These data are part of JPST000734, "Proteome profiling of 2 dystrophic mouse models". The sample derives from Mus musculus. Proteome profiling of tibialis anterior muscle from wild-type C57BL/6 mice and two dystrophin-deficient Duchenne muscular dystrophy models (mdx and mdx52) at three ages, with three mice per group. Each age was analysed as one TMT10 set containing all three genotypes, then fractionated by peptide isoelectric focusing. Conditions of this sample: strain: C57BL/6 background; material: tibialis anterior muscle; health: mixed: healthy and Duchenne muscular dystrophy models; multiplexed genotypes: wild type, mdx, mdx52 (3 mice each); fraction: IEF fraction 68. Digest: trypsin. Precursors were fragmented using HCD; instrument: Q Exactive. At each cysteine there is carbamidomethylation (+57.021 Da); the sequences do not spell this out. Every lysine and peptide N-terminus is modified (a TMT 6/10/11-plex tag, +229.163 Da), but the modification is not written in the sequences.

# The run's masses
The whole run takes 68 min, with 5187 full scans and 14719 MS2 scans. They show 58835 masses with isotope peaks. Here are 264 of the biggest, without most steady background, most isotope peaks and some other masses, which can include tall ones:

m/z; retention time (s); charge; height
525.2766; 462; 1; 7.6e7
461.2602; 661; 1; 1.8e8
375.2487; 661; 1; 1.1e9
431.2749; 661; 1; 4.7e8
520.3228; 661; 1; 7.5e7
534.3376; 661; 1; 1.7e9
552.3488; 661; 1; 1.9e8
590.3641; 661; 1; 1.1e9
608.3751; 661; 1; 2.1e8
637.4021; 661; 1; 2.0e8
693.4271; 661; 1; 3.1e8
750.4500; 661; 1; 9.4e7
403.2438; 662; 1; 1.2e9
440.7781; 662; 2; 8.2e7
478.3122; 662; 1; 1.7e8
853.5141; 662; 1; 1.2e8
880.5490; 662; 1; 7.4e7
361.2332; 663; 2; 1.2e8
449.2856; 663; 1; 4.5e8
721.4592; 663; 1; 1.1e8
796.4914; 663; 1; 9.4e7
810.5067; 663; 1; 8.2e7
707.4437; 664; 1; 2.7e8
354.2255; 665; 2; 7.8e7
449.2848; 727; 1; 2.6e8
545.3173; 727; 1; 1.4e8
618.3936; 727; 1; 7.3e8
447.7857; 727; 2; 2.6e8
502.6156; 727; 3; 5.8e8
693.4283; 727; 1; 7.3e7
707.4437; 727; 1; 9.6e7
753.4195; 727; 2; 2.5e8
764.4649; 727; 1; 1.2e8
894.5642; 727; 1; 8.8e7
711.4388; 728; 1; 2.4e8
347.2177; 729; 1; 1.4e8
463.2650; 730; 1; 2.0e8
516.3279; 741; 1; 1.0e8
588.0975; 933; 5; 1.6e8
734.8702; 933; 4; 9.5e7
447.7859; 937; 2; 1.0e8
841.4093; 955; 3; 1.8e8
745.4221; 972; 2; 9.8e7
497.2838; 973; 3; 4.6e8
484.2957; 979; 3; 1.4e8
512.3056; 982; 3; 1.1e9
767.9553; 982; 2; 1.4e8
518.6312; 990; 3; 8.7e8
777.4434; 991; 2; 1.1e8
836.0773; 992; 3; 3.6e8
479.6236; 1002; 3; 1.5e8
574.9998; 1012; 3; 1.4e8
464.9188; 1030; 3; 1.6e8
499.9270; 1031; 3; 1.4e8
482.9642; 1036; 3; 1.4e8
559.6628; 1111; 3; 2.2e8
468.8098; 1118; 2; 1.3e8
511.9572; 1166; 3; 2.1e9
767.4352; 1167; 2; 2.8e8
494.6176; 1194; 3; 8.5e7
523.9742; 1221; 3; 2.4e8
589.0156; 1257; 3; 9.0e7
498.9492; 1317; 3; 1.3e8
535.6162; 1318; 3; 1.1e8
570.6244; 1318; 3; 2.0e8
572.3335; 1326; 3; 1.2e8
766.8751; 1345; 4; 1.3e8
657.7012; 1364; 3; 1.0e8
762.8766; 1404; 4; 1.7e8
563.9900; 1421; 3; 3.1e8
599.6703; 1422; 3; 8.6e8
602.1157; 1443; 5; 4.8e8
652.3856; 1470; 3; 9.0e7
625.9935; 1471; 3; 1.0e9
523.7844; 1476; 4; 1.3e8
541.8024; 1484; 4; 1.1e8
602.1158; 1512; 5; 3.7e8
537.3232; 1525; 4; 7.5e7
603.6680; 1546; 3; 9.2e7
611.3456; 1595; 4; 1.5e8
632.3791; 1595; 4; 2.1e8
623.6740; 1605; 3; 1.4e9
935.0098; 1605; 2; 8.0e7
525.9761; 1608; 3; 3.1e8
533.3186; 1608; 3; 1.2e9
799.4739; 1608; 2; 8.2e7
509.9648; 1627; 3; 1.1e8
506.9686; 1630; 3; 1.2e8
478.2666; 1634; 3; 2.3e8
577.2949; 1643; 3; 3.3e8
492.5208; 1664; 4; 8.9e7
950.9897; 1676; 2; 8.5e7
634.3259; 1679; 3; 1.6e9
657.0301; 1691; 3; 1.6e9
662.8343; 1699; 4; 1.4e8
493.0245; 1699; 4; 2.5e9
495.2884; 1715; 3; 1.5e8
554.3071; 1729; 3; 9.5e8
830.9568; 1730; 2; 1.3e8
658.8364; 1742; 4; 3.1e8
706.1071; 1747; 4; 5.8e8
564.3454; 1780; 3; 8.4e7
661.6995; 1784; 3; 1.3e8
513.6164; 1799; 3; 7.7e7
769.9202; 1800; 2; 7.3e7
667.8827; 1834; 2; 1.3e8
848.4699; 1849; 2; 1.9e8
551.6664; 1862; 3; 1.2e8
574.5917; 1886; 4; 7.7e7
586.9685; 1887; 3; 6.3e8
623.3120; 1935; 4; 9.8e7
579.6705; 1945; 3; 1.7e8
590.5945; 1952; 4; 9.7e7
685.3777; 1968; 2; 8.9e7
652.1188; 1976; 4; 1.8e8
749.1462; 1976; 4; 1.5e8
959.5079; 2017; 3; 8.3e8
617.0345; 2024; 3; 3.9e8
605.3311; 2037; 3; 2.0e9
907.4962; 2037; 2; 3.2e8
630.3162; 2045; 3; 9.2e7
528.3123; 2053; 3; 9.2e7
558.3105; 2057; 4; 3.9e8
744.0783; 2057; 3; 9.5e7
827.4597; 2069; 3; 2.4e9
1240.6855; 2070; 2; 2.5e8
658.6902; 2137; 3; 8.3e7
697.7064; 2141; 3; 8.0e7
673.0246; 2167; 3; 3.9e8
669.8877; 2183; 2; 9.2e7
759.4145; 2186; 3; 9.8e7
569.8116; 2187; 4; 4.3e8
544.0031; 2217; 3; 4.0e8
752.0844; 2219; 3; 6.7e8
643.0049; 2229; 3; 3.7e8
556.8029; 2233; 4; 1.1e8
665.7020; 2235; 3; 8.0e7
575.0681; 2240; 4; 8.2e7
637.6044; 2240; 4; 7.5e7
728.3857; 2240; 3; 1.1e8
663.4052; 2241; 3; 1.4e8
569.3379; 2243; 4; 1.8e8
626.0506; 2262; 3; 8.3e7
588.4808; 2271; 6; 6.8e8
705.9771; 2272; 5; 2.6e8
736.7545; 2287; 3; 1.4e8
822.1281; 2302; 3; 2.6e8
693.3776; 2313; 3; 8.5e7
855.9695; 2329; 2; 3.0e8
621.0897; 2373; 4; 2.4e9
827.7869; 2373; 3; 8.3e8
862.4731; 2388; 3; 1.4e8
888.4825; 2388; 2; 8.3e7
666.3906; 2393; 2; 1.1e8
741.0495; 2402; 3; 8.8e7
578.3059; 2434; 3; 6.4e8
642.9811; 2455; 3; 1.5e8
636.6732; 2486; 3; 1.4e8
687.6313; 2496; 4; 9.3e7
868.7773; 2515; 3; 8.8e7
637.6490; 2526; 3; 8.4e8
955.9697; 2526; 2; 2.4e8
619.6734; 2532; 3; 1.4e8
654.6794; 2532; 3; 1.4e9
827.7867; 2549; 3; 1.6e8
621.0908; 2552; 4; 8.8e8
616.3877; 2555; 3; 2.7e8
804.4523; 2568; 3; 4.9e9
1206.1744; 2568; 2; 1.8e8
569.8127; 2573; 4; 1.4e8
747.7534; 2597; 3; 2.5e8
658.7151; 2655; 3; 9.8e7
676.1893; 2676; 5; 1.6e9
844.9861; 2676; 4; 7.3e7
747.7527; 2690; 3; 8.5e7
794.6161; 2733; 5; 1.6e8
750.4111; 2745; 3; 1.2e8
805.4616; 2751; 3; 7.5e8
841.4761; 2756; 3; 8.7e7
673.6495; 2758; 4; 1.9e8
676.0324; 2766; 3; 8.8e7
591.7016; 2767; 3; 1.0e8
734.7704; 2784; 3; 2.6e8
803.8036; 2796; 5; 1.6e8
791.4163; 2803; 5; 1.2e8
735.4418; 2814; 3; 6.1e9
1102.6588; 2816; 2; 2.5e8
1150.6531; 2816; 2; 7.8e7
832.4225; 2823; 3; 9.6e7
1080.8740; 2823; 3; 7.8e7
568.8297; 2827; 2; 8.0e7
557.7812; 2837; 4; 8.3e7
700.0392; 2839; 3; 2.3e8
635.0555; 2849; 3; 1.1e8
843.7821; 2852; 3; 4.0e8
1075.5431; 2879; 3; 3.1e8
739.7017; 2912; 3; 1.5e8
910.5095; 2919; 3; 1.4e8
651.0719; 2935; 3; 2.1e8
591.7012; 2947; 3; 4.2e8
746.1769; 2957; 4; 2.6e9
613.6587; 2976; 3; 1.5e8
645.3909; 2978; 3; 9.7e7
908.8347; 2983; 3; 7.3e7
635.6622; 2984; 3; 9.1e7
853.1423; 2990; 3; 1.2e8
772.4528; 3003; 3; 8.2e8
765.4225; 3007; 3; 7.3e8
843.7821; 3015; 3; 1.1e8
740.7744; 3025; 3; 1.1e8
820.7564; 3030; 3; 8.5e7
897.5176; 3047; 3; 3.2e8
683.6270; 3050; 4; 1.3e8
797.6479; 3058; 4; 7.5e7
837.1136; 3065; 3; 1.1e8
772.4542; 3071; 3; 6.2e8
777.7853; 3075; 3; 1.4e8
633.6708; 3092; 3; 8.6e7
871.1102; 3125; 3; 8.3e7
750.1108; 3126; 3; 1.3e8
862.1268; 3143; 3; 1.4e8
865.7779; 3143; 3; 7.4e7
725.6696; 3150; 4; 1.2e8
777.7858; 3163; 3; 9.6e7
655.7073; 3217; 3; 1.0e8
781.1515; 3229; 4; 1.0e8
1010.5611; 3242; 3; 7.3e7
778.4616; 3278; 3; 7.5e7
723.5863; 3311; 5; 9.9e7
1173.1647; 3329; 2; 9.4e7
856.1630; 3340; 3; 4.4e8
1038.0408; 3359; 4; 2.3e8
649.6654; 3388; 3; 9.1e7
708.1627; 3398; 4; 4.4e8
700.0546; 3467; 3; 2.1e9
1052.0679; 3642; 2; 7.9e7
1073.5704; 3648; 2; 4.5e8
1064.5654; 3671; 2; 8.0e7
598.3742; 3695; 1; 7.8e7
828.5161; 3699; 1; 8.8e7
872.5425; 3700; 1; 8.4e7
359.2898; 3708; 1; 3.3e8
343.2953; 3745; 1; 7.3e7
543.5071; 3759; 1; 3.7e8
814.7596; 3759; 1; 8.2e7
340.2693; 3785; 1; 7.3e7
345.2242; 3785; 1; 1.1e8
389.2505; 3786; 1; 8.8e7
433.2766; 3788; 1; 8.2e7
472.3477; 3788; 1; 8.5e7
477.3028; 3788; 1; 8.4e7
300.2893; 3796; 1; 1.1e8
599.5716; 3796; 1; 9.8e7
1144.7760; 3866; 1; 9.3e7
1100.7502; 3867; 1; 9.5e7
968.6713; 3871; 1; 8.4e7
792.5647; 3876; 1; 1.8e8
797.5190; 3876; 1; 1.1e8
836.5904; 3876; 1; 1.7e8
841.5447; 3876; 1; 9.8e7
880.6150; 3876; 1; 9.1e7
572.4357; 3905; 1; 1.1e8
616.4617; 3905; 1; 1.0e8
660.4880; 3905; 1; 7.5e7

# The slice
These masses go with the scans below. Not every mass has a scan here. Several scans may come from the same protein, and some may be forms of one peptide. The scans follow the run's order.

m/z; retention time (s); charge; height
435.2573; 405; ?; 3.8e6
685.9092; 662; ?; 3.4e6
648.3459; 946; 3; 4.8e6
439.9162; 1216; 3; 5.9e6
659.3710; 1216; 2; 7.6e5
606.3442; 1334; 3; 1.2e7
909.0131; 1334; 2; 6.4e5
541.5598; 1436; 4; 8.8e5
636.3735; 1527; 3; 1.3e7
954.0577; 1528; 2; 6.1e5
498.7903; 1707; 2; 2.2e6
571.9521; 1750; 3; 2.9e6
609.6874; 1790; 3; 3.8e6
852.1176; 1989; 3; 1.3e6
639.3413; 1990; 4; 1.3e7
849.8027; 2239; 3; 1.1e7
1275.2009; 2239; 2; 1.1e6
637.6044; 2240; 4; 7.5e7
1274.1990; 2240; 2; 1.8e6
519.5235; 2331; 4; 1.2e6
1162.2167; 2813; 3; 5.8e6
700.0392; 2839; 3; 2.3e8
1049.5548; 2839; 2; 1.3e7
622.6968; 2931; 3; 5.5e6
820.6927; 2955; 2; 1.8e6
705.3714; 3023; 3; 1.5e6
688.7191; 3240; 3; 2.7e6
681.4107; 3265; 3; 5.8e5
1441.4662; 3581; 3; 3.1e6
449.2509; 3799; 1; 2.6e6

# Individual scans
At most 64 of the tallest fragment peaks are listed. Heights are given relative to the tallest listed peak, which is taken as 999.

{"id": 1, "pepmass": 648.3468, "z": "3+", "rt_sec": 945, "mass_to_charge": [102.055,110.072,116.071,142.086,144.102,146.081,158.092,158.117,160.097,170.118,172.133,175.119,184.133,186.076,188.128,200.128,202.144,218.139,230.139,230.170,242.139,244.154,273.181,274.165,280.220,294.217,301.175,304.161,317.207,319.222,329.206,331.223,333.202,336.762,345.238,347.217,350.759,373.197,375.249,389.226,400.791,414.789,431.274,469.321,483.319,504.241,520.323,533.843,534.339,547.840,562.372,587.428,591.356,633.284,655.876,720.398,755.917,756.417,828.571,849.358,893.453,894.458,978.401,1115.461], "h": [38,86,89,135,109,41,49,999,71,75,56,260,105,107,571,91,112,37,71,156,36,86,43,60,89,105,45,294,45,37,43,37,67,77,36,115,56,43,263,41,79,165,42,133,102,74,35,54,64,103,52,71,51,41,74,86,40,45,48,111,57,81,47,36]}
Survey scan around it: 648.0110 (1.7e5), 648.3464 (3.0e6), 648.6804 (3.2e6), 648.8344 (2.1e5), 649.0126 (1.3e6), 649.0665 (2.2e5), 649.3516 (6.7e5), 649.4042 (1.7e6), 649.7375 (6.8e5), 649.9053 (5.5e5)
Top hit: KIQHESEEAEER (confidence 75%); or something else (confidence 25%)
Fragment annotation: 102.055 is immonium E, 110.072 is immonium H, 158.092 is y(1)-NH3, 175.119 is y(1), 230.170 is cleaved tag, 294.217 is b(1) 2+, 304.161 is y(2), 350.759 is b(2) 2+, 414.789 is b(3) 2+, 483.319 is b(4) 2+, 504.241 is y(4), 547.840 is b(5) 2+, 587.428 is b(1), 591.356 is b(6) 2+, 633.284 is y(5), 655.876 is b(7) 2+, 720.398 is b(8) 2+, 755.917 is b(9) 2+, 756.417 is b(9) 2+ isotope, 828.571 is b(3), 849.358 is y(7), 978.401 is y(8), 1115.461 is y(9)

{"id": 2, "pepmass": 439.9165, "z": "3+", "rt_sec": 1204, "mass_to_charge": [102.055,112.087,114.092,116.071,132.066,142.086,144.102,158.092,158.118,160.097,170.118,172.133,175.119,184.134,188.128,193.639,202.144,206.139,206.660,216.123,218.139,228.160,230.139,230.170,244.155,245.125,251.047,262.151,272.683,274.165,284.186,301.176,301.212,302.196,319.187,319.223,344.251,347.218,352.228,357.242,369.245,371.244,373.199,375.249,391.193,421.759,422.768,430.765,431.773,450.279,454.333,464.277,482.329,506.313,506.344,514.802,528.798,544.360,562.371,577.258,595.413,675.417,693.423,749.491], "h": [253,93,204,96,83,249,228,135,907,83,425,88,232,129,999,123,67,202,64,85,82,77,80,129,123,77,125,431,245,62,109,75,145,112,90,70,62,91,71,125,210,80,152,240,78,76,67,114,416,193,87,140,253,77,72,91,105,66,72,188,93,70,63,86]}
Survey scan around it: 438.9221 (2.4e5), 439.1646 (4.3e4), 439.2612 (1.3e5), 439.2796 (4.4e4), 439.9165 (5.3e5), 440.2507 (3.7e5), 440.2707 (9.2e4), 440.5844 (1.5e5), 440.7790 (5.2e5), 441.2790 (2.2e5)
Top hit: RLLEGEESR (confidence 99%)
Fragment annotation: 102.055 is immonium E, 112.087 is immonium R-NH3, 158.092 is y(1)-NH3, 175.119 is y(1), 193.639 is b(1) 2+, 230.170 is cleaved tag, 245.125 is y(2)-NH3, 262.151 is y(2), 371.244 is b(4) 2+, 391.193 is y(3), 464.277 is b(6) 2+, 482.329 is b(2)-NH3, 528.798 is b(7) 2+, 577.258 is y(5), 595.413 is b(3)-NH3

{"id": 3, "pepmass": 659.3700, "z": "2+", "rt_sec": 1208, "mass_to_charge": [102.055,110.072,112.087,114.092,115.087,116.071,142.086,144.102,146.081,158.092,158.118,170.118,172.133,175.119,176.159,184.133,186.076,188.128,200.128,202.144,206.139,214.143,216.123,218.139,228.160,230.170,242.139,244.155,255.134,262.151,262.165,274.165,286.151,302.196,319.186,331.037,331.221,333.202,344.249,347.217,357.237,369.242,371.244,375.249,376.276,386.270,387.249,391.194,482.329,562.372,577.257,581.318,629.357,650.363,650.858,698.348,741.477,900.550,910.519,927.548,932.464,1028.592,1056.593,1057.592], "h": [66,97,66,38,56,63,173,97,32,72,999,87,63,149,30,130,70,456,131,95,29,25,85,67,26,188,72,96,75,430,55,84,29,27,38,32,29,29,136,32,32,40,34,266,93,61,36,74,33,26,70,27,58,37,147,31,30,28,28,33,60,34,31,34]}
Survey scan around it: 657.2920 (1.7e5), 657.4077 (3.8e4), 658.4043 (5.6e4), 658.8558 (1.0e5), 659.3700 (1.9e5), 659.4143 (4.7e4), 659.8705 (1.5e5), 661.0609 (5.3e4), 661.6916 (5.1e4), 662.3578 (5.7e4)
Same neutral mass as scan 2, at another charge and at about the same time. The peaks in common include that scan's b(4) 2+, y(1), y(2), y(3) and y(5).
Top hit: RLLEGEESR (confidence 98%)
Fragment annotation: 102.055 is immonium E, 112.087 is immonium R-NH3, 158.092 is y(1)-NH3, 175.119 is y(1), 230.170 is cleaved tag, 262.151 is y(2), 371.244 is b(4) 2+, 386.270 is b(1), 391.194 is y(3), 482.329 is b(2)-NH3, 577.257 is y(5), 650.363 is p-H2O 2+, 650.858 is p-NH3 2+, 741.477 is b(4), 910.519 is b(6)-NH3, 927.548 is b(6), 932.464 is y(8), 1028.592 is a(7), 1056.593 is b(7), 1057.592 is b(7) isotope

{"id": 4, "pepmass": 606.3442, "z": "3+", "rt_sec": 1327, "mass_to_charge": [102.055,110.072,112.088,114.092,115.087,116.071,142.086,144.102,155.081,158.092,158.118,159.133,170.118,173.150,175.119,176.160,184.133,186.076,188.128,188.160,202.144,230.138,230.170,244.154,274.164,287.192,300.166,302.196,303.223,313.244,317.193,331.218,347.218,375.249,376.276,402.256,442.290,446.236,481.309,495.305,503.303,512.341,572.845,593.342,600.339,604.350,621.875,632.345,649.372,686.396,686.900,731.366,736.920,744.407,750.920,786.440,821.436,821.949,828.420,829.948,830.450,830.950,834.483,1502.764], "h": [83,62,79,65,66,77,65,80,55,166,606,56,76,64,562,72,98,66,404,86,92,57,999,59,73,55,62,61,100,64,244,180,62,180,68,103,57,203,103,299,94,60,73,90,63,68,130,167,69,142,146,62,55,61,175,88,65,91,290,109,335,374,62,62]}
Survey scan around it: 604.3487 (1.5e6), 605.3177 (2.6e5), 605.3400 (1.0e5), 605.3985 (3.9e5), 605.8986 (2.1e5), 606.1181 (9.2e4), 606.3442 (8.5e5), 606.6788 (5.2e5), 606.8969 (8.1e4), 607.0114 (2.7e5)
Top hit: TATEKPGVEEAAR (confidence 99%)
Protein: NADPH:adrenodoxin oxidoreductase, mitochondrial (Fdxr, Q61578)
Fragment annotation: 102.055 is immonium E, 112.088 is immonium R-NH3, 158.092 is y(1)-NH3, 175.119 is y(1), 230.170 is cleaved tag, 300.166 is y(3)-NH3, 303.223 is a(1), 317.193 is y(3), 331.218 is b(1), 402.256 is b(2), 446.236 is y(4), 495.305 is b(5) 2+, 503.303 is b(3), 512.341 is KPG internal, 593.342 is y(9) 2+, 600.339 is p-H2O 3+, 604.350 is a(4), 621.875 is b(8) 2+, 632.345 is b(4), 686.396 is b(9) 2+, 686.900 is b(9) 2+ isotope, 731.366 is y(7), 750.920 is b(10) 2+, 786.440 is b(11) 2+, 821.949 is b(12) 2+, 828.420 is y(8)

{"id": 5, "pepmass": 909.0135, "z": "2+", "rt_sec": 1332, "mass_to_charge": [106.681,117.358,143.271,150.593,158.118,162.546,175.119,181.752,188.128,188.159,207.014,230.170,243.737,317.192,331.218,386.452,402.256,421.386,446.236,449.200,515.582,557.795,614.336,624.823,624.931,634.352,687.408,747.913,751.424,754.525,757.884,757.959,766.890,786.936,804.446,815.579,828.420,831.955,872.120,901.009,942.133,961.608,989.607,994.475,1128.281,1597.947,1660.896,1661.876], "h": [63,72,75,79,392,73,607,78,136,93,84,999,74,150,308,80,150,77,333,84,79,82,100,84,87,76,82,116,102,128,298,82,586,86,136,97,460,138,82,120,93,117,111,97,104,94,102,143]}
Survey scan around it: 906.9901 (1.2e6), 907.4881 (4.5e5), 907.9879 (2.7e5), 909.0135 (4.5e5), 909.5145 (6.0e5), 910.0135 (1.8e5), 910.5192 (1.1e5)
Same neutral mass as scan 4, at another charge and at about the same time. Shared peaks include that scan's b(1), b(2), y(1), y(3), y(4) and y(8).
Top hit: TATEKPGVEEAAR (confidence 99%)
Protein: NADPH:adrenodoxin oxidoreductase, mitochondrial (Fdxr, Q61578)
Fragment annotation: 175.119 is y(1), 230.170 is cleaved tag, 317.192 is y(3), 331.218 is b(1), 402.256 is b(2), 446.236 is y(4), 614.336 is b(4)-H2O, 828.420 is y(8), 961.608 is a(5), 989.607 is b(5)

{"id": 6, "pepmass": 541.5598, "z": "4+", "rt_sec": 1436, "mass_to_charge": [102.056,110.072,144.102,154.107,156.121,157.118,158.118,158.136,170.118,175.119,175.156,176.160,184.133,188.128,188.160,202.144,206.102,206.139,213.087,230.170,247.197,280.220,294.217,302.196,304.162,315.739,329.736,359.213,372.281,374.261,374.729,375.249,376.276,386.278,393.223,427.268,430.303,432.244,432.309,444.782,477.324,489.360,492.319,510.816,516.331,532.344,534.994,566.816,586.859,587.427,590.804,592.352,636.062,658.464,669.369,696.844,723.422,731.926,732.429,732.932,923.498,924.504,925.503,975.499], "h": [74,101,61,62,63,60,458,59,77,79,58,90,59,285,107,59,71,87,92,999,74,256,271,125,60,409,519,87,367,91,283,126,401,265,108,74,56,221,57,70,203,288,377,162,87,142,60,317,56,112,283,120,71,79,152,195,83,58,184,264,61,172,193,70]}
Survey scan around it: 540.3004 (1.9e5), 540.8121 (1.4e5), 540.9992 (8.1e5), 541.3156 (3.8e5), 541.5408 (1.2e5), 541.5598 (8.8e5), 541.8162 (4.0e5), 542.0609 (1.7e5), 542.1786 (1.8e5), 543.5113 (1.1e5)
Top hit: KALPDTSEDRDTK (confidence 99%)
Protein: Striatin (Strn, O55106)
Fragment annotation: 102.056 is immonium E, 230.170 is cleaved tag, 294.217 is b(1) 2+, 329.736 is b(2) 2+, 374.729 is y(4) 2+, 376.276 is y(1), 386.278 is b(3) 2+, 432.244 is y(5) 2+, 477.324 is y(2), 492.319 is b(5) 2+, 587.427 is b(1), 590.804 is y(8) 2+, 592.352 is y(3), 658.464 is b(2), 696.844 is y(10) 2+, 975.499 is y(6)-NH3

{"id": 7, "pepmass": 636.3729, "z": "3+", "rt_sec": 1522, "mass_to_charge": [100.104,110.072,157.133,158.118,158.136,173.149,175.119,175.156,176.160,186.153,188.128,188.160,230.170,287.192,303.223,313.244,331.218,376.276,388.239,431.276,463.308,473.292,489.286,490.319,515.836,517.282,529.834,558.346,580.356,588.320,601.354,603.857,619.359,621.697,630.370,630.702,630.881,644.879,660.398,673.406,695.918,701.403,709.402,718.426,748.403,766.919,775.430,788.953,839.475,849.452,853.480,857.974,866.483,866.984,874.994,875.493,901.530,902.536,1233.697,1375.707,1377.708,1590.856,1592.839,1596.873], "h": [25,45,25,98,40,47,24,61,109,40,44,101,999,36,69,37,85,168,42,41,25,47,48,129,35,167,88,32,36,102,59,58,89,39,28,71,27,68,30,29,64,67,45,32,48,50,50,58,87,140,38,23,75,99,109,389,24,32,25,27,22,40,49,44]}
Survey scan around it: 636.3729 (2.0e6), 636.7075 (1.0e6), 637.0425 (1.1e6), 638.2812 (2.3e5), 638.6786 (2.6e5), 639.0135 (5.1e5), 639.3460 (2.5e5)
Top hit: TGEALKTEENK (confidence 99%)
Protein: Apoptosis inhibitor 5 (Api5, O35841)
Fragment annotation: 230.170 is cleaved tag, 303.223 is a(1), 331.218 is b(1), 376.276 is y(1), 388.239 is b(2), 473.292 is y(2)-NH3, 489.286 is a(3), 490.319 is y(2), 517.282 is b(3), 529.834 is b(6) 2+, 580.356 is b(7) 2+, 588.320 is b(4), 601.354 is y(3)-H2O, 603.857 is y(6) 2+, 619.359 is y(3), 630.370 is p-H2O 3+, 630.702 is p-NH3 3+, 644.879 is b(8) 2+, 660.398 is y(7) 2+, 673.406 is a(5), 695.918 is y(8) 2+, 701.403 is b(5), 709.402 is b(9) 2+, 748.403 is y(4), 788.953 is y(10) 2+, 849.452 is y(5)

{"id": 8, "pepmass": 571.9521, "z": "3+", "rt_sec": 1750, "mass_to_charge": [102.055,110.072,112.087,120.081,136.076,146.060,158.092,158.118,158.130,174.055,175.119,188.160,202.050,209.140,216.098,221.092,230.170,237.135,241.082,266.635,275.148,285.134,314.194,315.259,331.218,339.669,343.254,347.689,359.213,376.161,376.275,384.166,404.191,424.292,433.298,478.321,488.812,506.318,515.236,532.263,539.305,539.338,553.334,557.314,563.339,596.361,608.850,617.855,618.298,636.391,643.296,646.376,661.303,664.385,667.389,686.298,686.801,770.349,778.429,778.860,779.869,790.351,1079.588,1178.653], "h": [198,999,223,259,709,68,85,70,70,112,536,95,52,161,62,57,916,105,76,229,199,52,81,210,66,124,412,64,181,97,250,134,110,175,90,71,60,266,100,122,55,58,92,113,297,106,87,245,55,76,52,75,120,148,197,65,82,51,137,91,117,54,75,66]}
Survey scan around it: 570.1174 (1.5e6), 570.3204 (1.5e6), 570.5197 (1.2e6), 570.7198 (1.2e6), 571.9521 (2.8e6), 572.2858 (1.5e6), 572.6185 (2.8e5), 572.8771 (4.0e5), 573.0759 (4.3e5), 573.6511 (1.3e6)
Top hit: LYGTNEEEW(+31.99)RR (confidence 90%)
Protein: Procathepsin L (Ctsl, P06797)
Fragment annotation: 102.055 is immonium E, 112.087 is immonium R-NH3, 136.076 is immonium Y, 158.092 is y(1)-NH3, 175.119 is y(1), 230.170 is cleaved tag, 266.635 is y(3)-NH3 2+, 275.148 is y(3) 2+, 314.194 is y(2)-NH3, 315.259 is a(1), 331.218 is y(2), 339.669 is y(4) 2+, 343.254 is b(1), 404.191 is y(5) 2+, 478.321 is a(2), 506.318 is b(2), 532.263 is y(3)-NH3, 563.339 is b(3), 636.391 is a(4), 646.376 is b(4)-H2O, 661.303 is y(4)-NH3, 664.385 is b(4), 686.298 is y(10) 2+, 686.801 is y(10) 2+ isotope, 778.429 is b(5), 790.351 is y(5)-NH3

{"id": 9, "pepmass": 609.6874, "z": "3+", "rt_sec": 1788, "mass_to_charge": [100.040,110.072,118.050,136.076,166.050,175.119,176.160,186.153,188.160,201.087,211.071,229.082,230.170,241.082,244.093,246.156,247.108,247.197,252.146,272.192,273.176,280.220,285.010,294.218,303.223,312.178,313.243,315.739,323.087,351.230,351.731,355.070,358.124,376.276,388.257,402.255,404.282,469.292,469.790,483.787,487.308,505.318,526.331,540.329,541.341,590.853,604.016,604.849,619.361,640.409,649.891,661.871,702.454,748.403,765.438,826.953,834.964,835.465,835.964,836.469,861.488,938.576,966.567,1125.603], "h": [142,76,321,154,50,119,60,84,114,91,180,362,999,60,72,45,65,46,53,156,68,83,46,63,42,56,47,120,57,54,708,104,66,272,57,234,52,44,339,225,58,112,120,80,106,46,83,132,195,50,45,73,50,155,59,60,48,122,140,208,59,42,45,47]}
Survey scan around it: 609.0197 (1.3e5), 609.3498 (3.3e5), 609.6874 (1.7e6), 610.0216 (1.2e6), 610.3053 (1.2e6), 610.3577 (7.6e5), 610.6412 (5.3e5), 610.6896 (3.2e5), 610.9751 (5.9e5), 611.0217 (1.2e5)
Top hit: KDTYLENEK (confidence 99%)
Protein: Dolichyl-diphosphooligosaccharide--protein glycosyltransferase subunit 1 (Rpn1, Q91YQ5)
Fragment annotation: 136.076 is immonium Y, 230.170 is cleaved tag, 294.218 is b(1) 2+, 351.731 is b(2) 2+, 376.276 is y(1), 402.255 is b(3) 2+, 483.787 is b(4) 2+, 487.308 is y(2)-H2O, 505.318 is y(2), 540.329 is b(5) 2+, 604.016 is p-NH3 3+, 604.849 is b(6) 2+, 619.361 is y(3), 661.871 is b(7) 2+, 702.454 is b(2), 748.403 is y(4), 861.488 is y(5), 938.576 is a(4), 966.567 is b(4), 1125.603 is y(7)

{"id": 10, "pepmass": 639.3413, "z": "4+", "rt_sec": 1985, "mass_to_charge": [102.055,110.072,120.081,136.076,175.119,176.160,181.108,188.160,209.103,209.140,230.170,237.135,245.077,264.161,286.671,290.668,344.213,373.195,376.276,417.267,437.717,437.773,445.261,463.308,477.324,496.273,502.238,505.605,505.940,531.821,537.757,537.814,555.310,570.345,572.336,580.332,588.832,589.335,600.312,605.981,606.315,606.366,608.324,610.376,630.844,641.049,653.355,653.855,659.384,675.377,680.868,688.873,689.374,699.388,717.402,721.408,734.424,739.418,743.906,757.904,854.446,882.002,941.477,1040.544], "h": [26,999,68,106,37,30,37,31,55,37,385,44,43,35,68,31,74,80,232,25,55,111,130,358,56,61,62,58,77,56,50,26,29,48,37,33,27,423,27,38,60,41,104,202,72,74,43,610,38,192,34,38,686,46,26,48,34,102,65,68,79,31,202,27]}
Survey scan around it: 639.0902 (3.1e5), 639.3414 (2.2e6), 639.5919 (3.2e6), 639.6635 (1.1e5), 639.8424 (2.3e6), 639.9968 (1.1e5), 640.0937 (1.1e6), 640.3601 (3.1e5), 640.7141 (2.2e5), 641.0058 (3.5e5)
Top hit: NTYPKDEAHVSDEFSK (confidence 99%)
Protein: Reticulon-4 (Rtn4, Q99P72)
Fragment annotation: 102.055 is immonium E, 110.072 is immonium H, 120.081 is immonium F, 136.076 is immonium Y, 181.108 is AH-CO internal, 209.103 is AH internal, 209.140 is HV-CO internal, 230.170 is cleaved tag, 237.135 is HV internal, 245.077 is DE internal, 344.213 is b(1), 376.276 is y(1), 417.267 is a(2), 445.261 is b(2), 463.308 is y(2), 505.605 is b(9) 3+, 505.940 is b(9) 3+ isotope, 531.821 is b(5) 2+, 570.345 is PKD internal, 580.332 is a(3), 589.335 is b(6) 2+, 605.981 is b(12) 3+, 606.315 is b(12) 3+ isotope, 608.324 is b(3), 610.376 is y(3), 653.855 is b(7) 2+, 689.374 is b(8) 2+, 699.388 is PKDE internal, 721.408 is y(4)-H2O, 739.418 is y(4), 757.904 is b(9) 2+, 854.446 is y(5), 941.477 is y(6), 1040.544 is y(7)

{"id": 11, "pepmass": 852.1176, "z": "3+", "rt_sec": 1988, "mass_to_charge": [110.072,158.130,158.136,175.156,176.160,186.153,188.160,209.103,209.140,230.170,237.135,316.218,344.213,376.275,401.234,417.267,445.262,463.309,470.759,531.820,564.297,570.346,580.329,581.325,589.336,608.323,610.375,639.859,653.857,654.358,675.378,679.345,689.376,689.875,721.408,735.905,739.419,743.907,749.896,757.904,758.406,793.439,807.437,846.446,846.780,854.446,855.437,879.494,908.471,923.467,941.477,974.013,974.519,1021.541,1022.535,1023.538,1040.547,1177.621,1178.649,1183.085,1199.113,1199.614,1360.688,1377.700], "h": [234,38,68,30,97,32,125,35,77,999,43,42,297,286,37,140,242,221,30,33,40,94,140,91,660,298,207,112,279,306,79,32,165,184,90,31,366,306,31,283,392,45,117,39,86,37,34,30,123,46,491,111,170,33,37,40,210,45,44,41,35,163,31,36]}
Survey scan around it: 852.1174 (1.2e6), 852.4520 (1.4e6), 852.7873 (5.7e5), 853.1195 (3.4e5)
The same neutral mass as scan 10, at another charge and at about the same time. Shared peaks include scan 10's b(9) 2+, y(1), y(2), y(3), y(4), y(5), y(6) and y(7).
Top hit: NTYPKDEAHVSDEFSK (confidence 99%)
Protein: Reticulon-4 (Rtn4, Q99P72)
Fragment annotation: 110.072 is immonium H, 209.103 is AH internal, 209.140 is HV-CO internal, 230.170 is cleaved tag, 237.135 is HV internal, 316.218 is a(1), 344.213 is b(1), 376.275 is y(1), 417.267 is a(2), 445.262 is b(2), 463.309 is y(2), 531.820 is b(5) 2+, 570.346 is PKD internal, 580.329 is a(3), 589.336 is b(6) 2+, 608.323 is b(3), 610.375 is y(3), 653.857 is b(7) 2+, 654.358 is b(7) 2+ isotope, 689.376 is b(8) 2+, 689.875 is b(8) 2+ isotope, 721.408 is y(4)-H2O, 739.419 is y(4), 757.904 is b(9) 2+, 758.406 is b(9) 2+ isotope, 807.437 is b(10) 2+, 846.446 is p-NH3 3+, 846.780 is p-NH3 3+ isotope, 854.446 is y(5), 908.471 is b(12) 2+, 923.467 is y(6)-H2O, 941.477 is y(6), 974.013 is y(13) 2+, 974.519 is y(13) 2+ isotope, 1022.535 is y(7)-H2O, 1023.538 is y(7)-H2O isotope, 1040.547 is y(7), 1377.700 is y(10)

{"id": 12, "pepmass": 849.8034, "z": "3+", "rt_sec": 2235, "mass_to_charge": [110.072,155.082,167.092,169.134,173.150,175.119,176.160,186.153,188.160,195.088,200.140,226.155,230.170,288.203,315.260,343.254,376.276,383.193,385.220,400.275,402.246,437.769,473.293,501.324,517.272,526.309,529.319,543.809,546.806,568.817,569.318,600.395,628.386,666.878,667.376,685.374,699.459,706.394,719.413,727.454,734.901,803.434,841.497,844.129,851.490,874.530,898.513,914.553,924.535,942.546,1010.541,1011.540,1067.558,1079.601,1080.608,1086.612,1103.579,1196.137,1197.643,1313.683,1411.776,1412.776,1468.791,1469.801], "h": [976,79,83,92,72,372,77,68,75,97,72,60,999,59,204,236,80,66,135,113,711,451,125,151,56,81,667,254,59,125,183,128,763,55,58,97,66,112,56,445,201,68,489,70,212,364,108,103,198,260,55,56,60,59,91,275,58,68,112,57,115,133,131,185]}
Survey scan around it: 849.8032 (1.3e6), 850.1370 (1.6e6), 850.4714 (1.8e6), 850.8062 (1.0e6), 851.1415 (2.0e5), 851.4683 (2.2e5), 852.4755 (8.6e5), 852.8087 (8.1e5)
Top hit: LGEVVNTHGPVEPDKDNIR (confidence 99%)
Protein: Glycylpeptide N-tetradecanoyltransferase 1 (Nmt1, O70310)
Fragment annotation: 110.072 is immonium H, 155.082 is GP internal, 167.092 is HG-CO internal, 175.119 is y(1), 195.088 is HG internal, 230.170 is cleaved tag, 288.203 is y(2), 315.260 is a(1), 343.254 is b(1), 383.193 is GPVE internal, 385.220 is y(3)-NH3, 400.275 is b(2), 402.246 is y(3), 437.769 is y(5) 2+, 473.293 is DK internal, 501.324 is a(3), 517.272 is y(4), 529.319 is b(3), 543.809 is y(7) 2+, 568.817 is b(9) 2+, 600.395 is a(4), 628.386 is b(4), 666.878 is b(11) 2+, 667.376 is b(11) 2+ isotope, 685.374 is PDKD internal, 699.459 is a(5), 706.394 is y(10) 2+, 727.454 is b(5), 734.901 is y(11) 2+, 803.434 is y(12) 2+, 841.497 is b(6), 844.129 is p-NH3 3+, 874.530 is y(5), 914.553 is a(7), 924.535 is b(7)-H2O, 942.546 is b(7), 1079.601 is b(8), 1086.612 is y(7), 1197.643 is y(8)-H2O, 1411.776 is y(10), 1412.776 is y(10) isotope, 1468.791 is y(11), 1469.801 is y(11) isotope

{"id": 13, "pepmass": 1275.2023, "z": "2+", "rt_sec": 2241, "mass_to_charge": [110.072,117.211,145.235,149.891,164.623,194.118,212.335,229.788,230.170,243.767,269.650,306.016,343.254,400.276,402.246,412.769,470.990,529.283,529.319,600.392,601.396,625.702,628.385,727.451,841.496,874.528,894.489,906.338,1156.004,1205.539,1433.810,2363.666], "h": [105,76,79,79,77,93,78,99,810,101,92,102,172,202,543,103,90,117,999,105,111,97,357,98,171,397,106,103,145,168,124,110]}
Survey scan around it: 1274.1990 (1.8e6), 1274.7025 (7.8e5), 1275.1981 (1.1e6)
Top hit: LGEVVNTHGPVEPDKDNIR isolated at M+2 (confidence 90%)
Protein: Glycylpeptide N-tetradecanoyltransferase 1 (Nmt1, O70310)
Fragment annotation: 110.072 is immonium H, 230.170 is cleaved tag, 343.254 is b(1), 400.276 is b(2), 402.246 is y(3), 529.319 is b(3), 600.392 is a(4), 601.396 is a(4) isotope, 628.385 is b(4), 727.451 is b(5), 841.496 is b(6), 874.528 is y(5)

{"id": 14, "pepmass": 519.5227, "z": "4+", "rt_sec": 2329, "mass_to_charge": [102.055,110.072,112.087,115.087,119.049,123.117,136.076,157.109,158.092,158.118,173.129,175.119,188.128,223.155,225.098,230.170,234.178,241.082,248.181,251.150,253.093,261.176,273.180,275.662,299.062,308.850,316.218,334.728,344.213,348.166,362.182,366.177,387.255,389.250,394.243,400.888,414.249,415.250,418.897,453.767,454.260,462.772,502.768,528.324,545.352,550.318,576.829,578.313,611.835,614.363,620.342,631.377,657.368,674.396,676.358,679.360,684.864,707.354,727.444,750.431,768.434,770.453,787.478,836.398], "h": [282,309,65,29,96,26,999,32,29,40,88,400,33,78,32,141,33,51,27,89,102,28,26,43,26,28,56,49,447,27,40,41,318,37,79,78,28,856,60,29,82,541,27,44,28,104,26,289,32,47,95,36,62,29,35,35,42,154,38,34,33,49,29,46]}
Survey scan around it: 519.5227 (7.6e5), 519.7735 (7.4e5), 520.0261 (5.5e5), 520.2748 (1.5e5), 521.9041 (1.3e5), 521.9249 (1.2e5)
Top hit: NAYEESLDHLETLRR (confidence 99%)
Protein: Myosin-8 (Myh8, P13542)
Fragment annotation: 102.055 is immonium E, 110.072 is immonium H, 112.087 is immonium R-NH3, 136.076 is immonium Y, 157.109 is y(1)-H2O, 158.092 is y(1)-NH3, 175.119 is y(1), 223.155 is HL-CO internal, 225.098 is DH-CO internal, 230.170 is cleaved tag, 251.150 is HL internal, 253.093 is DH internal, 273.180 is y(4) 2+, 308.850 is y(7) 3+, 316.218 is a(1), 344.213 is b(1), 366.177 is LDH internal, 387.255 is a(2), 394.243 is y(6) 2+, 415.250 is b(2), 453.767 is y(7)-H2O 2+, 454.260 is y(7)-NH3 2+, 462.772 is y(7) 2+, 528.324 is y(4)-NH3, 545.352 is y(4), 550.318 is a(3), 576.829 is y(9) 2+, 578.313 is b(3), 611.835 is y(10)-NH3 2+, 620.342 is y(10) 2+, 657.368 is y(5)-NH3, 674.396 is y(5), 676.358 is y(11)-NH3 2+, 679.360 is a(4), 684.864 is y(11) 2+, 707.354 is b(4), 770.453 is y(6)-NH3, 787.478 is y(6), 836.398 is b(5)

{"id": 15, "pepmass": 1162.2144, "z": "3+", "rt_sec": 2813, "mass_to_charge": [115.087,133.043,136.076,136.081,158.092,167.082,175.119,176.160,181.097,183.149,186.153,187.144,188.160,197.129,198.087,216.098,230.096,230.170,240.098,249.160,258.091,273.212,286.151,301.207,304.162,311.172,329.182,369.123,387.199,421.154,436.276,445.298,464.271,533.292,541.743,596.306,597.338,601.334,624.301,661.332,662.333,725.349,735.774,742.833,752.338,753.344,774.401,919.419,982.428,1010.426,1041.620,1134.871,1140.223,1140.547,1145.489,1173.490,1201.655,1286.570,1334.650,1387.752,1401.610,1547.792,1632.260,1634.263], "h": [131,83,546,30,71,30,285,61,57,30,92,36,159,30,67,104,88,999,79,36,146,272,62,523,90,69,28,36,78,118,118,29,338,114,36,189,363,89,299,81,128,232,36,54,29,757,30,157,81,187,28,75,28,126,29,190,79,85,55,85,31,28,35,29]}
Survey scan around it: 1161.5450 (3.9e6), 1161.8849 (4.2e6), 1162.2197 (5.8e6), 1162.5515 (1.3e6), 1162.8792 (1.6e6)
Top hit: AYCEPCYINTLEQCSVCSKPIM(+15.99)ER isolated at M+2 (confidence 35%); or AYCEPCYIN(+0.98)TLEQCSVCSKPIM(+15.99)ER isolated at M+1 (confidence 35%); or AYCEPCYINTLEQCSVCSKP(+15.99)IMER isolated at M+2 (confidence 15%); or something else (confidence 15%)
Protein: Lipoma-preferred partner homolog (Lpp, Q8BFW7)
Fragment annotation under the best match: 133.043 is immonium C(cam), 136.076 is immonium Y, 158.092 is y(1)-NH3, 175.119 is y(1), 198.087 is NT-H2O internal, 216.098 is NT internal, 230.096 is PC-CO internal, 230.170 is cleaved tag, 258.091 is PC internal, 273.212 is a(1), 286.151 is y(2)-H2O, 301.207 is b(1), 304.162 is y(2), 311.172 is INT-H2O internal, 329.182 is INT internal, 387.199 is y(3)-CH4SO, 421.154 is PCY internal, 436.276 is a(2), 445.298 is SK internal, 464.271 is b(2), 596.306 is a(3), 597.338 is y(5)-CH4SO, 624.301 is b(3), 661.332 is y(5), 662.333 is y(5) isotope, 725.349 is a(4), 753.344 is b(4), 982.428 is a(6), 1010.426 is b(6), 1041.620 is y(7)-CH4SO, 1145.489 is a(7), 1173.490 is b(7), 1201.655 is y(8)-CH4SO, 1286.570 is b(8), 1387.752 is y(10)-CH4SO, 1547.792 is y(11)-CH4SO

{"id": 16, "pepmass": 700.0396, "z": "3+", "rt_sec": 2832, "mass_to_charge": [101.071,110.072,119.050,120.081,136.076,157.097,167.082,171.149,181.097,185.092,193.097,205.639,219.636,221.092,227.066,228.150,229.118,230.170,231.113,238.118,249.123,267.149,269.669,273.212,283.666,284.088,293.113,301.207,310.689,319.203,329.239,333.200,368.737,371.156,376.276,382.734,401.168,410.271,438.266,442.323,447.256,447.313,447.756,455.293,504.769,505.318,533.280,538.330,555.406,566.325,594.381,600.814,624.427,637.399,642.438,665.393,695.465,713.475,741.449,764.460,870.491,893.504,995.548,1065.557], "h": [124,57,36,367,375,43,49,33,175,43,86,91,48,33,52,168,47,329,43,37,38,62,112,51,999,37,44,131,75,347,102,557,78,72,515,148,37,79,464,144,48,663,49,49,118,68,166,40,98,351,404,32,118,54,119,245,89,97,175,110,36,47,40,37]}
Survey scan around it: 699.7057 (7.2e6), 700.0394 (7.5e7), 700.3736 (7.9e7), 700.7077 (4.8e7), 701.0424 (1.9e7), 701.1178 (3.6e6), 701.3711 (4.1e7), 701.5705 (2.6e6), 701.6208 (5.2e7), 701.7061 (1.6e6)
Top hit: AHQVVEDGYEFFAK (confidence 99%)
Protein: Serine/threonine-protein phosphatase PP1-alpha catalytic subunit (Ppp1ca, P62137) (or a close relative)
Fragment annotation: 101.071 is immonium Q, 110.072 is immonium H, 120.081 is immonium F, 136.076 is immonium Y, 193.097 is GY-CO internal, 219.636 is b(2) 2+, 221.092 is GY internal, 229.118 is VE internal, 230.170 is cleaved tag, 273.212 is a(1), 283.666 is b(3) 2+, 293.113 is YE internal, 301.207 is b(1), 333.200 is b(4) 2+, 376.276 is y(1), 382.734 is b(5) 2+, 401.168 is VEDG internal, 410.271 is a(2), 438.266 is b(2), 447.256 is b(6) 2+, 447.313 is y(2), 447.756 is b(6) 2+ isotope, 504.769 is b(7) 2+, 533.280 is b(8) 2+, 538.330 is a(3), 566.325 is b(3), 594.381 is y(3), 637.399 is a(4), 665.393 is b(4), 741.449 is y(4), 764.460 is b(5), 870.491 is y(5), 893.504 is b(6), 1065.557 is b(8)

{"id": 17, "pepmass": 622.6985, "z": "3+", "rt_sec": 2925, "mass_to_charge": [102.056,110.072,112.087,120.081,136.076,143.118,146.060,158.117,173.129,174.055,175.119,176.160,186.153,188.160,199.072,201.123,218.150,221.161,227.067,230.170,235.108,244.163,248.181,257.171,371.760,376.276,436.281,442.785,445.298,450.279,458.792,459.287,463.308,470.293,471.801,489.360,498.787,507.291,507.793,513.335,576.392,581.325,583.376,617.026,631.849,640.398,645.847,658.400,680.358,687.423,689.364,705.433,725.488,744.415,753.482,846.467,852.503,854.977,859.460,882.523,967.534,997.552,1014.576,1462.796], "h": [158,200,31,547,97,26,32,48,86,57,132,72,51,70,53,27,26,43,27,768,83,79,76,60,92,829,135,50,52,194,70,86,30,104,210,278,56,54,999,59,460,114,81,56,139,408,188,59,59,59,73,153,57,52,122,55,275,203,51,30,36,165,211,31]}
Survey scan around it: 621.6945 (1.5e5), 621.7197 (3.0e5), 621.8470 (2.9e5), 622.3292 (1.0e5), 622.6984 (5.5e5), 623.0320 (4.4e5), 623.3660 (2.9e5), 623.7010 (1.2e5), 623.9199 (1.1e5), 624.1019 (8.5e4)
Top hit: TRLGLEDFESLK (confidence 99%)
Protein: Serine/threonine-protein kinase 38 (Stk38, Q91VJ4)
Fragment annotation: 102.056 is immonium E, 112.087 is immonium R-NH3, 120.081 is immonium F, 173.129 is SL-CO internal, 201.123 is SL internal, 230.170 is cleaved tag, 244.163 is b(2) 2+, 376.276 is y(1), 450.279 is b(6) 2+, 470.293 is b(2)-NH3, 489.360 is y(2), 498.787 is b(7)-H2O 2+, 507.793 is b(7) 2+, 576.392 is y(3), 581.325 is b(8) 2+, 583.376 is b(3)-NH3, 617.026 is p-NH3 3+, 640.398 is b(4)-NH3, 645.847 is b(9) 2+, 680.358 is b(10)-H2O 2+, 687.423 is y(4)-H2O, 689.364 is b(10) 2+, 705.433 is y(4), 753.482 is b(5)-NH3, 852.503 is y(5), 882.523 is b(6)-NH3, 967.534 is y(6), 997.552 is b(7)-NH3, 1014.576 is b(7)

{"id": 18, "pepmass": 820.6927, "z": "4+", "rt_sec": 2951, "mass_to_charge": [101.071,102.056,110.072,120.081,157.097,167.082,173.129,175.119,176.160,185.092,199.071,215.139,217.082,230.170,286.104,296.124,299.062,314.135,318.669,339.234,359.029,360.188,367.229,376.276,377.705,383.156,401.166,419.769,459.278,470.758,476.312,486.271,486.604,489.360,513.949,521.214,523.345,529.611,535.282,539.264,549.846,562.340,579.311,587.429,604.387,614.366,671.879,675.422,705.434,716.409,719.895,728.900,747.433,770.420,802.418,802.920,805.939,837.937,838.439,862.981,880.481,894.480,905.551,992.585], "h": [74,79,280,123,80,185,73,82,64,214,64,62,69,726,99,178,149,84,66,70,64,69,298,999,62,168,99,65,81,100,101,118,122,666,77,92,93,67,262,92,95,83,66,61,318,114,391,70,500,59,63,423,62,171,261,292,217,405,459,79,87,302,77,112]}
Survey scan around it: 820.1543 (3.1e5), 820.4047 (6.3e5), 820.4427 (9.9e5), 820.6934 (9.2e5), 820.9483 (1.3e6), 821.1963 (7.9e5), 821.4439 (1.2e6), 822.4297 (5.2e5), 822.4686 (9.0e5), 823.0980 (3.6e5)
Top hit: KHNLFEDNM(+15.99)ALPSESVSSLTDLK isolated at M+1 (confidence 99%)
Protein: Protein Niban 1 (Niban1, Q3UW53)
Fragment annotation: 102.056 is immonium E, 110.072 is immonium H, 120.081 is immonium F, 157.097 is PS-CO internal, 167.082 is PS-H2O internal, 185.092 is PS internal, 199.071 is SE-H2O internal, 215.139 is LT internal, 217.082 is SE internal, 230.170 is cleaved tag, 296.124 is PSE-H2O internal, 314.135 is PSE internal, 376.276 is y(1), 401.166 is PSES internal, 419.769 is b(3) 2+, 476.312 is b(4) 2+, 486.271 is b(8) 3+, 486.604 is b(8) 3+ isotope, 489.360 is y(2), 535.282 is b(9) 3+, 549.846 is b(5) 2+, 587.429 is b(1), 604.387 is y(3), 614.366 is b(6) 2+, 671.879 is b(7) 2+, 705.434 is y(4), 719.895 is b(8)-H2O 2+, 728.900 is b(8) 2+, 802.418 is b(9) 2+, 802.920 is b(9) 2+ isotope, 837.937 is b(10) 2+, 838.439 is b(10) 2+ isotope, 894.480 is b(11) 2+, 905.551 is y(6), 992.585 is y(7)

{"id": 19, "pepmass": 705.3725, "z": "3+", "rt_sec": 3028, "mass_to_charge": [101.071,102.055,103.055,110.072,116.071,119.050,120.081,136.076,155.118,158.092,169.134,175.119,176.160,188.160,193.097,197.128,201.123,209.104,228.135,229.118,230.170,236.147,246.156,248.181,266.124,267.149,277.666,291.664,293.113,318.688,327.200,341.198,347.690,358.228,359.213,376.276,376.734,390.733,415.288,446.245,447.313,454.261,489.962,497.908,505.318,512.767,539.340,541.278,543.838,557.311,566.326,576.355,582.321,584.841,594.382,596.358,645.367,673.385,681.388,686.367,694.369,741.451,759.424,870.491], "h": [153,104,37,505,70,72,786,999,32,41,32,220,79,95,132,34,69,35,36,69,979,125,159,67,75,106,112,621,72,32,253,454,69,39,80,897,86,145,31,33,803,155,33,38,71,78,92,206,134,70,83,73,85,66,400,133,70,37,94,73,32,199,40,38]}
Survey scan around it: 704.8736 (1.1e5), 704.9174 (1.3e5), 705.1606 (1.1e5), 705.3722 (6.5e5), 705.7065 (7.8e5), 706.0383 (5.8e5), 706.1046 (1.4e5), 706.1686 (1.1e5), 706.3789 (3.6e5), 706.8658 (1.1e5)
Compared with scan 16, this peptide measures about 16.00 Da heavier. Recurring here: scan 16's y(1), y(2), y(3), y(4) and y(5). Shifted by that mass, divided by the ion's charge: scan 16's b(2) to 454.261, b(3) to 582.321, b(3) 2+ to 291.664, b(4) to 681.388, b(4) 2+ to 341.198.
Top hit: AH(+15.99)QVVEDGYEFFAK (confidence 75%); or something else (confidence 25%)
Protein: Serine/threonine-protein phosphatase PP1-alpha catalytic subunit (Ppp1ca, P62137) (or a close relative), if the peptide is right
Fragment annotation: 101.071 is immonium Q, 102.055 is immonium E, 110.072 is immonium H, 120.081 is immonium F, 136.076 is immonium Y, 201.123 is VE-CO internal, 228.135 is QV internal, 229.118 is VE internal, 230.170 is cleaved tag, 291.664 is b(3) 2+, 293.113 is YE internal, 327.200 is QVV internal, 341.198 is b(4) 2+, 376.276 is y(1), 390.733 is b(5) 2+, 446.245 is b(6)-H2O 2+, 447.313 is y(2), 454.261 is b(2), 512.767 is b(7) 2+, 541.278 is b(8) 2+, 582.321 is b(3), 594.382 is y(3), 681.388 is b(4), 741.451 is y(4), 870.491 is y(5)

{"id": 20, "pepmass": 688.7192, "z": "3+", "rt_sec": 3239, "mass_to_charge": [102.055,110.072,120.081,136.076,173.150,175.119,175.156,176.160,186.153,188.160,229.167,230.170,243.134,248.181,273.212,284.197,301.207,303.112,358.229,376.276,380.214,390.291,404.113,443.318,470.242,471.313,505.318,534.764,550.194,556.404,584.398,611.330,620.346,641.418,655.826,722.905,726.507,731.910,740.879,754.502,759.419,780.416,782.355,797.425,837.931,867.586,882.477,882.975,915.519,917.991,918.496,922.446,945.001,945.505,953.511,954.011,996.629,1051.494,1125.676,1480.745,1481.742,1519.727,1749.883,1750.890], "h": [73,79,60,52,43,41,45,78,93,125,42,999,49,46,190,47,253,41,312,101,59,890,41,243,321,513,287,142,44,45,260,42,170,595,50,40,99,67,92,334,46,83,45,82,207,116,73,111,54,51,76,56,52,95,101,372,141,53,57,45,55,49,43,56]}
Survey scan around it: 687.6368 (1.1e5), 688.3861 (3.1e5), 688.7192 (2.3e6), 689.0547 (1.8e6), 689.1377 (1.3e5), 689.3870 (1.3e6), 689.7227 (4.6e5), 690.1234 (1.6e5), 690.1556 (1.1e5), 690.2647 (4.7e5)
Top hit: AGLLGLLEEM(+31.99)RDEK (confidence 90%)
Protein: Myosin-8 (Myh8, P13542)
Fragment annotation: 102.055 is immonium E, 230.170 is cleaved tag, 243.134 is LE internal, 273.212 is a(1), 284.197 is GLL internal, 301.207 is b(1), 358.229 is b(2), 376.276 is y(1), 380.214 is y(4)-NH3 2+, 443.318 is a(3), 470.242 is y(5) 2+, 471.313 is b(3), 505.318 is y(2), 534.764 is y(6) 2+, 556.404 is a(4), 584.398 is b(4), 620.346 is y(3), 641.418 is b(5), 655.826 is y(8) 2+, 722.905 is b(11) 2+, 726.507 is a(6), 740.879 is y(10) 2+, 754.502 is b(6), 759.419 is y(4)-NH3, 780.416 is b(12) 2+, 797.425 is y(11) 2+, 867.586 is b(7), 882.477 is y(13) 2+, 882.975 is y(13) 2+ isotope, 922.446 is y(5)-NH3, 996.629 is b(8), 1051.494 is y(6)-NH3, 1125.676 is b(9), 1480.745 is y(10), 1481.742 is y(10) isotope

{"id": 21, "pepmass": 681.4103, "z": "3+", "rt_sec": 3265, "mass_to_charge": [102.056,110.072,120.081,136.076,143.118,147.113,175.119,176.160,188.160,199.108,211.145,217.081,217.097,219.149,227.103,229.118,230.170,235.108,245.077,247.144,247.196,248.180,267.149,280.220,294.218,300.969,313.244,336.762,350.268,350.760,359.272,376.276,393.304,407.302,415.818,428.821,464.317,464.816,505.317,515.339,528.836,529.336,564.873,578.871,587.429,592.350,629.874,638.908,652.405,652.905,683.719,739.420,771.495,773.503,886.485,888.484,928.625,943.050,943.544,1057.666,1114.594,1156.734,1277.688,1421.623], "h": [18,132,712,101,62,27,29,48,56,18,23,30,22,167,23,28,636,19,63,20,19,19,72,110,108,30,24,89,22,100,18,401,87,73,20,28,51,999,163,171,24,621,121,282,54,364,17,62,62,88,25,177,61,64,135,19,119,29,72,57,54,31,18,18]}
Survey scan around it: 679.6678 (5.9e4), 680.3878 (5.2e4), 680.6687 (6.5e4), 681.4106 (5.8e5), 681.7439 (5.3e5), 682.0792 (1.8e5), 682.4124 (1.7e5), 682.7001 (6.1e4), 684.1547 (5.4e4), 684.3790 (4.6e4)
Top hit: KLLDEVFFSEK (confidence 99%)
Protein: Proteasome subunit alpha type-4 (Psma4, Q9R1P0)
Fragment annotation: 102.056 is immonium E, 120.081 is immonium F, 217.081 is SE internal, 217.097 is FS-H2O internal, 219.149 is VF-CO internal, 229.118 is LD internal, 230.170 is cleaved tag, 235.108 is FS internal, 245.077 is DE internal, 247.144 is VF internal, 294.218 is b(1) 2+, 350.760 is b(2) 2+, 376.276 is y(1), 407.302 is b(3) 2+, 464.816 is b(4) 2+, 505.317 is y(2), 529.336 is b(5) 2+, 578.871 is b(6) 2+, 587.429 is b(1), 592.350 is y(3), 652.405 is b(7) 2+, 652.905 is b(7) 2+ isotope, 739.420 is y(4), 886.485 is y(5), 928.625 is b(4), 1057.666 is b(5), 1114.594 is y(7), 1156.734 is b(6)

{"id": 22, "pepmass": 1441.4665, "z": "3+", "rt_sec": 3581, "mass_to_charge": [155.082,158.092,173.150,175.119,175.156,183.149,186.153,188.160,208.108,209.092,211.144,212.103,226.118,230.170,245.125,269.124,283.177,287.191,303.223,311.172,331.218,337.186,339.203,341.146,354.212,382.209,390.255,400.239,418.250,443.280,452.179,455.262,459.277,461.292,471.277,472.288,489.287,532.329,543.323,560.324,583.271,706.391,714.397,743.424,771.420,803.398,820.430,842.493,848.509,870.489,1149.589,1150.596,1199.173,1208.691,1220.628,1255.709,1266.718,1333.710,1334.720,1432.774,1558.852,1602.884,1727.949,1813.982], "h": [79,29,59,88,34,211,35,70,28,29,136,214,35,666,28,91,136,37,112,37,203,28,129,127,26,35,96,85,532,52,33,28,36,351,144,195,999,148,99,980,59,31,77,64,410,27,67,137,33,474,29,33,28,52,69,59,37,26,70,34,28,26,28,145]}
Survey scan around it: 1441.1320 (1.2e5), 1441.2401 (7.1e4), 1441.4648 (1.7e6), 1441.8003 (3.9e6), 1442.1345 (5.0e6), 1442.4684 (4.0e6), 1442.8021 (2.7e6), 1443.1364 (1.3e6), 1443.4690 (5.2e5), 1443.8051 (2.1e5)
Top hit: TSAAPGGVPLQPQDLEFTKLPNGLVIASLENYAPLSR (confidence 99%)
Protein: Cytochrome b-c1 complex subunit 2, mitochondrial (Uqcrc2, Q9DB77)
Fragment annotation: 155.082 is PG internal, 158.092 is y(1)-NH3, 175.119 is y(1), 183.149 is PL-CO internal, 211.144 is PL internal, 212.103 is PN internal, 226.118 is QP internal, 230.170 is cleaved tag, 245.125 is y(2)-NH3, 269.124 is PNG internal, 303.223 is a(1), 311.172 is PGGV internal, 331.218 is b(1), 339.203 is PLQ internal, 341.146 is PQD internal, 382.209 is LPNG internal, 390.255 is a(2), 400.239 is b(2)-H2O, 418.250 is b(2), 455.262 is y(4)-NH3, 461.292 is a(3), 471.277 is b(3)-H2O, 472.288 is y(4), 489.287 is b(3), 532.329 is a(4), 543.323 is y(5), 560.324 is b(4), 583.271 is PQDLE internal, 706.391 is y(6), 714.397 is b(6), 743.424 is a(7), 771.420 is b(7), 803.398 is y(7)-NH3, 820.430 is y(7), 842.493 is a(8), 870.489 is b(8), 1149.589 is y(10), 1150.596 is y(10) isotope, 1208.691 is b(11), 1220.628 is y(11), 1266.718 is y(21) 2+, 1333.710 is y(12), 1432.774 is y(13), 1602.884 is y(15), 1813.982 is y(17)

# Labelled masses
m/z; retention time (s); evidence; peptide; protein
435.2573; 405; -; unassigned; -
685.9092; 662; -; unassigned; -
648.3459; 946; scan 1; KIQHESEEAEER (uncertain); -
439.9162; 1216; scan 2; RLLEGEESR; -
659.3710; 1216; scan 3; RLLEGEESR; -
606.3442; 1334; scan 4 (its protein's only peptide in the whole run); TATEKPGVEEAAR; Fdxr (rests on one peptide)
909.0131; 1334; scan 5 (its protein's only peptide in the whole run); TATEKPGVEEAAR; Fdxr (rests on one peptide)
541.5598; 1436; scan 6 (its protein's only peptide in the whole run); KALPDTSEDRDTK; Strn (rests on one peptide)
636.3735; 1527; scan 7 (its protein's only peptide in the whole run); TGEALKTEENK; Api5 (rests on one peptide)
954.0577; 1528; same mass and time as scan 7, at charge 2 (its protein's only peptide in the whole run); TGEALKTEENK; Api5 (rests on one peptide)
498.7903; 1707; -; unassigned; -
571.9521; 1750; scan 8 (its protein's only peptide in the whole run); LYGTNEEEW(+31.99)RR; Ctsl (rests on one peptide)
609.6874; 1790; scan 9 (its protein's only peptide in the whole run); KDTYLENEK; Rpn1 (rests on one peptide)
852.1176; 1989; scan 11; NTYPKDEAHVSDEFSK; Rtn4
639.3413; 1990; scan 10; NTYPKDEAHVSDEFSK; Rtn4
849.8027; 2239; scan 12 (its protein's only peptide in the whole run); LGEVVNTHGPVEPDKDNIR; Nmt1 (rests on one peptide)
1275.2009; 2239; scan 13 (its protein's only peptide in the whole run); LGEVVNTHGPVEPDKDNIR isolated at M+2; Nmt1 (rests on one peptide)
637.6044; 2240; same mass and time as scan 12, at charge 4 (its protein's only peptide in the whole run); LGEVVNTHGPVEPDKDNIR; Nmt1 (rests on one peptide)
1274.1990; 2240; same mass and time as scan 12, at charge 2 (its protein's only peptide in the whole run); LGEVVNTHGPVEPDKDNIR; Nmt1 (rests on one peptide)
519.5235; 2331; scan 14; NAYEESLDHLETLRR; Myh8
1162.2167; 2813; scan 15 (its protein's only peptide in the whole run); AYCEPCYINTLEQCSVCSKPIM(+15.99)ER isolated at M+2 (modification uncertain); Lpp (rests on one peptide)
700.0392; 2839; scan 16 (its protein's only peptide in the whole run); AHQVVEDGYEFFAK; Ppp1ca (or a close relative) (rests on one peptide)
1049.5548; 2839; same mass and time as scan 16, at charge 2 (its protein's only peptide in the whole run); AHQVVEDGYEFFAK; Ppp1ca (or a close relative) (rests on one peptide)
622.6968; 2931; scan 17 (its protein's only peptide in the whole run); TRLGLEDFESLK; Stk38 (rests on one peptide)
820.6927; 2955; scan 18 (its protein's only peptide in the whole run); KHNLFEDNM(+15.99)ALPSESVSSLTDLK isolated at M+1; Niban1 (rests on one peptide)
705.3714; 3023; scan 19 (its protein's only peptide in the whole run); AH(+15.99)QVVEDGYEFFAK (uncertain); Ppp1ca (or a close relative), if the peptide is right (rests on one peptide)
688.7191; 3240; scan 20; AGLLGLLEEM(+31.99)RDEK; Myh8
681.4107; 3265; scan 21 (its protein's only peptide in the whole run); KLLDEVFFSEK; Psma4 (rests on one peptide)
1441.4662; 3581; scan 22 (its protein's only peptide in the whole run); TSAAPGGVPLQPQDLEFTKLPNGLVIASLENYAPLSR; Uqcrc2 (rests on one peptide)
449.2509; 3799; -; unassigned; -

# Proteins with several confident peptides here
- Scans 14 and 20: 2 peptides of Myosin-8 (Myh8, P13542). These scans cover residues 770-783 and 1489-1503 of its 1937 residues.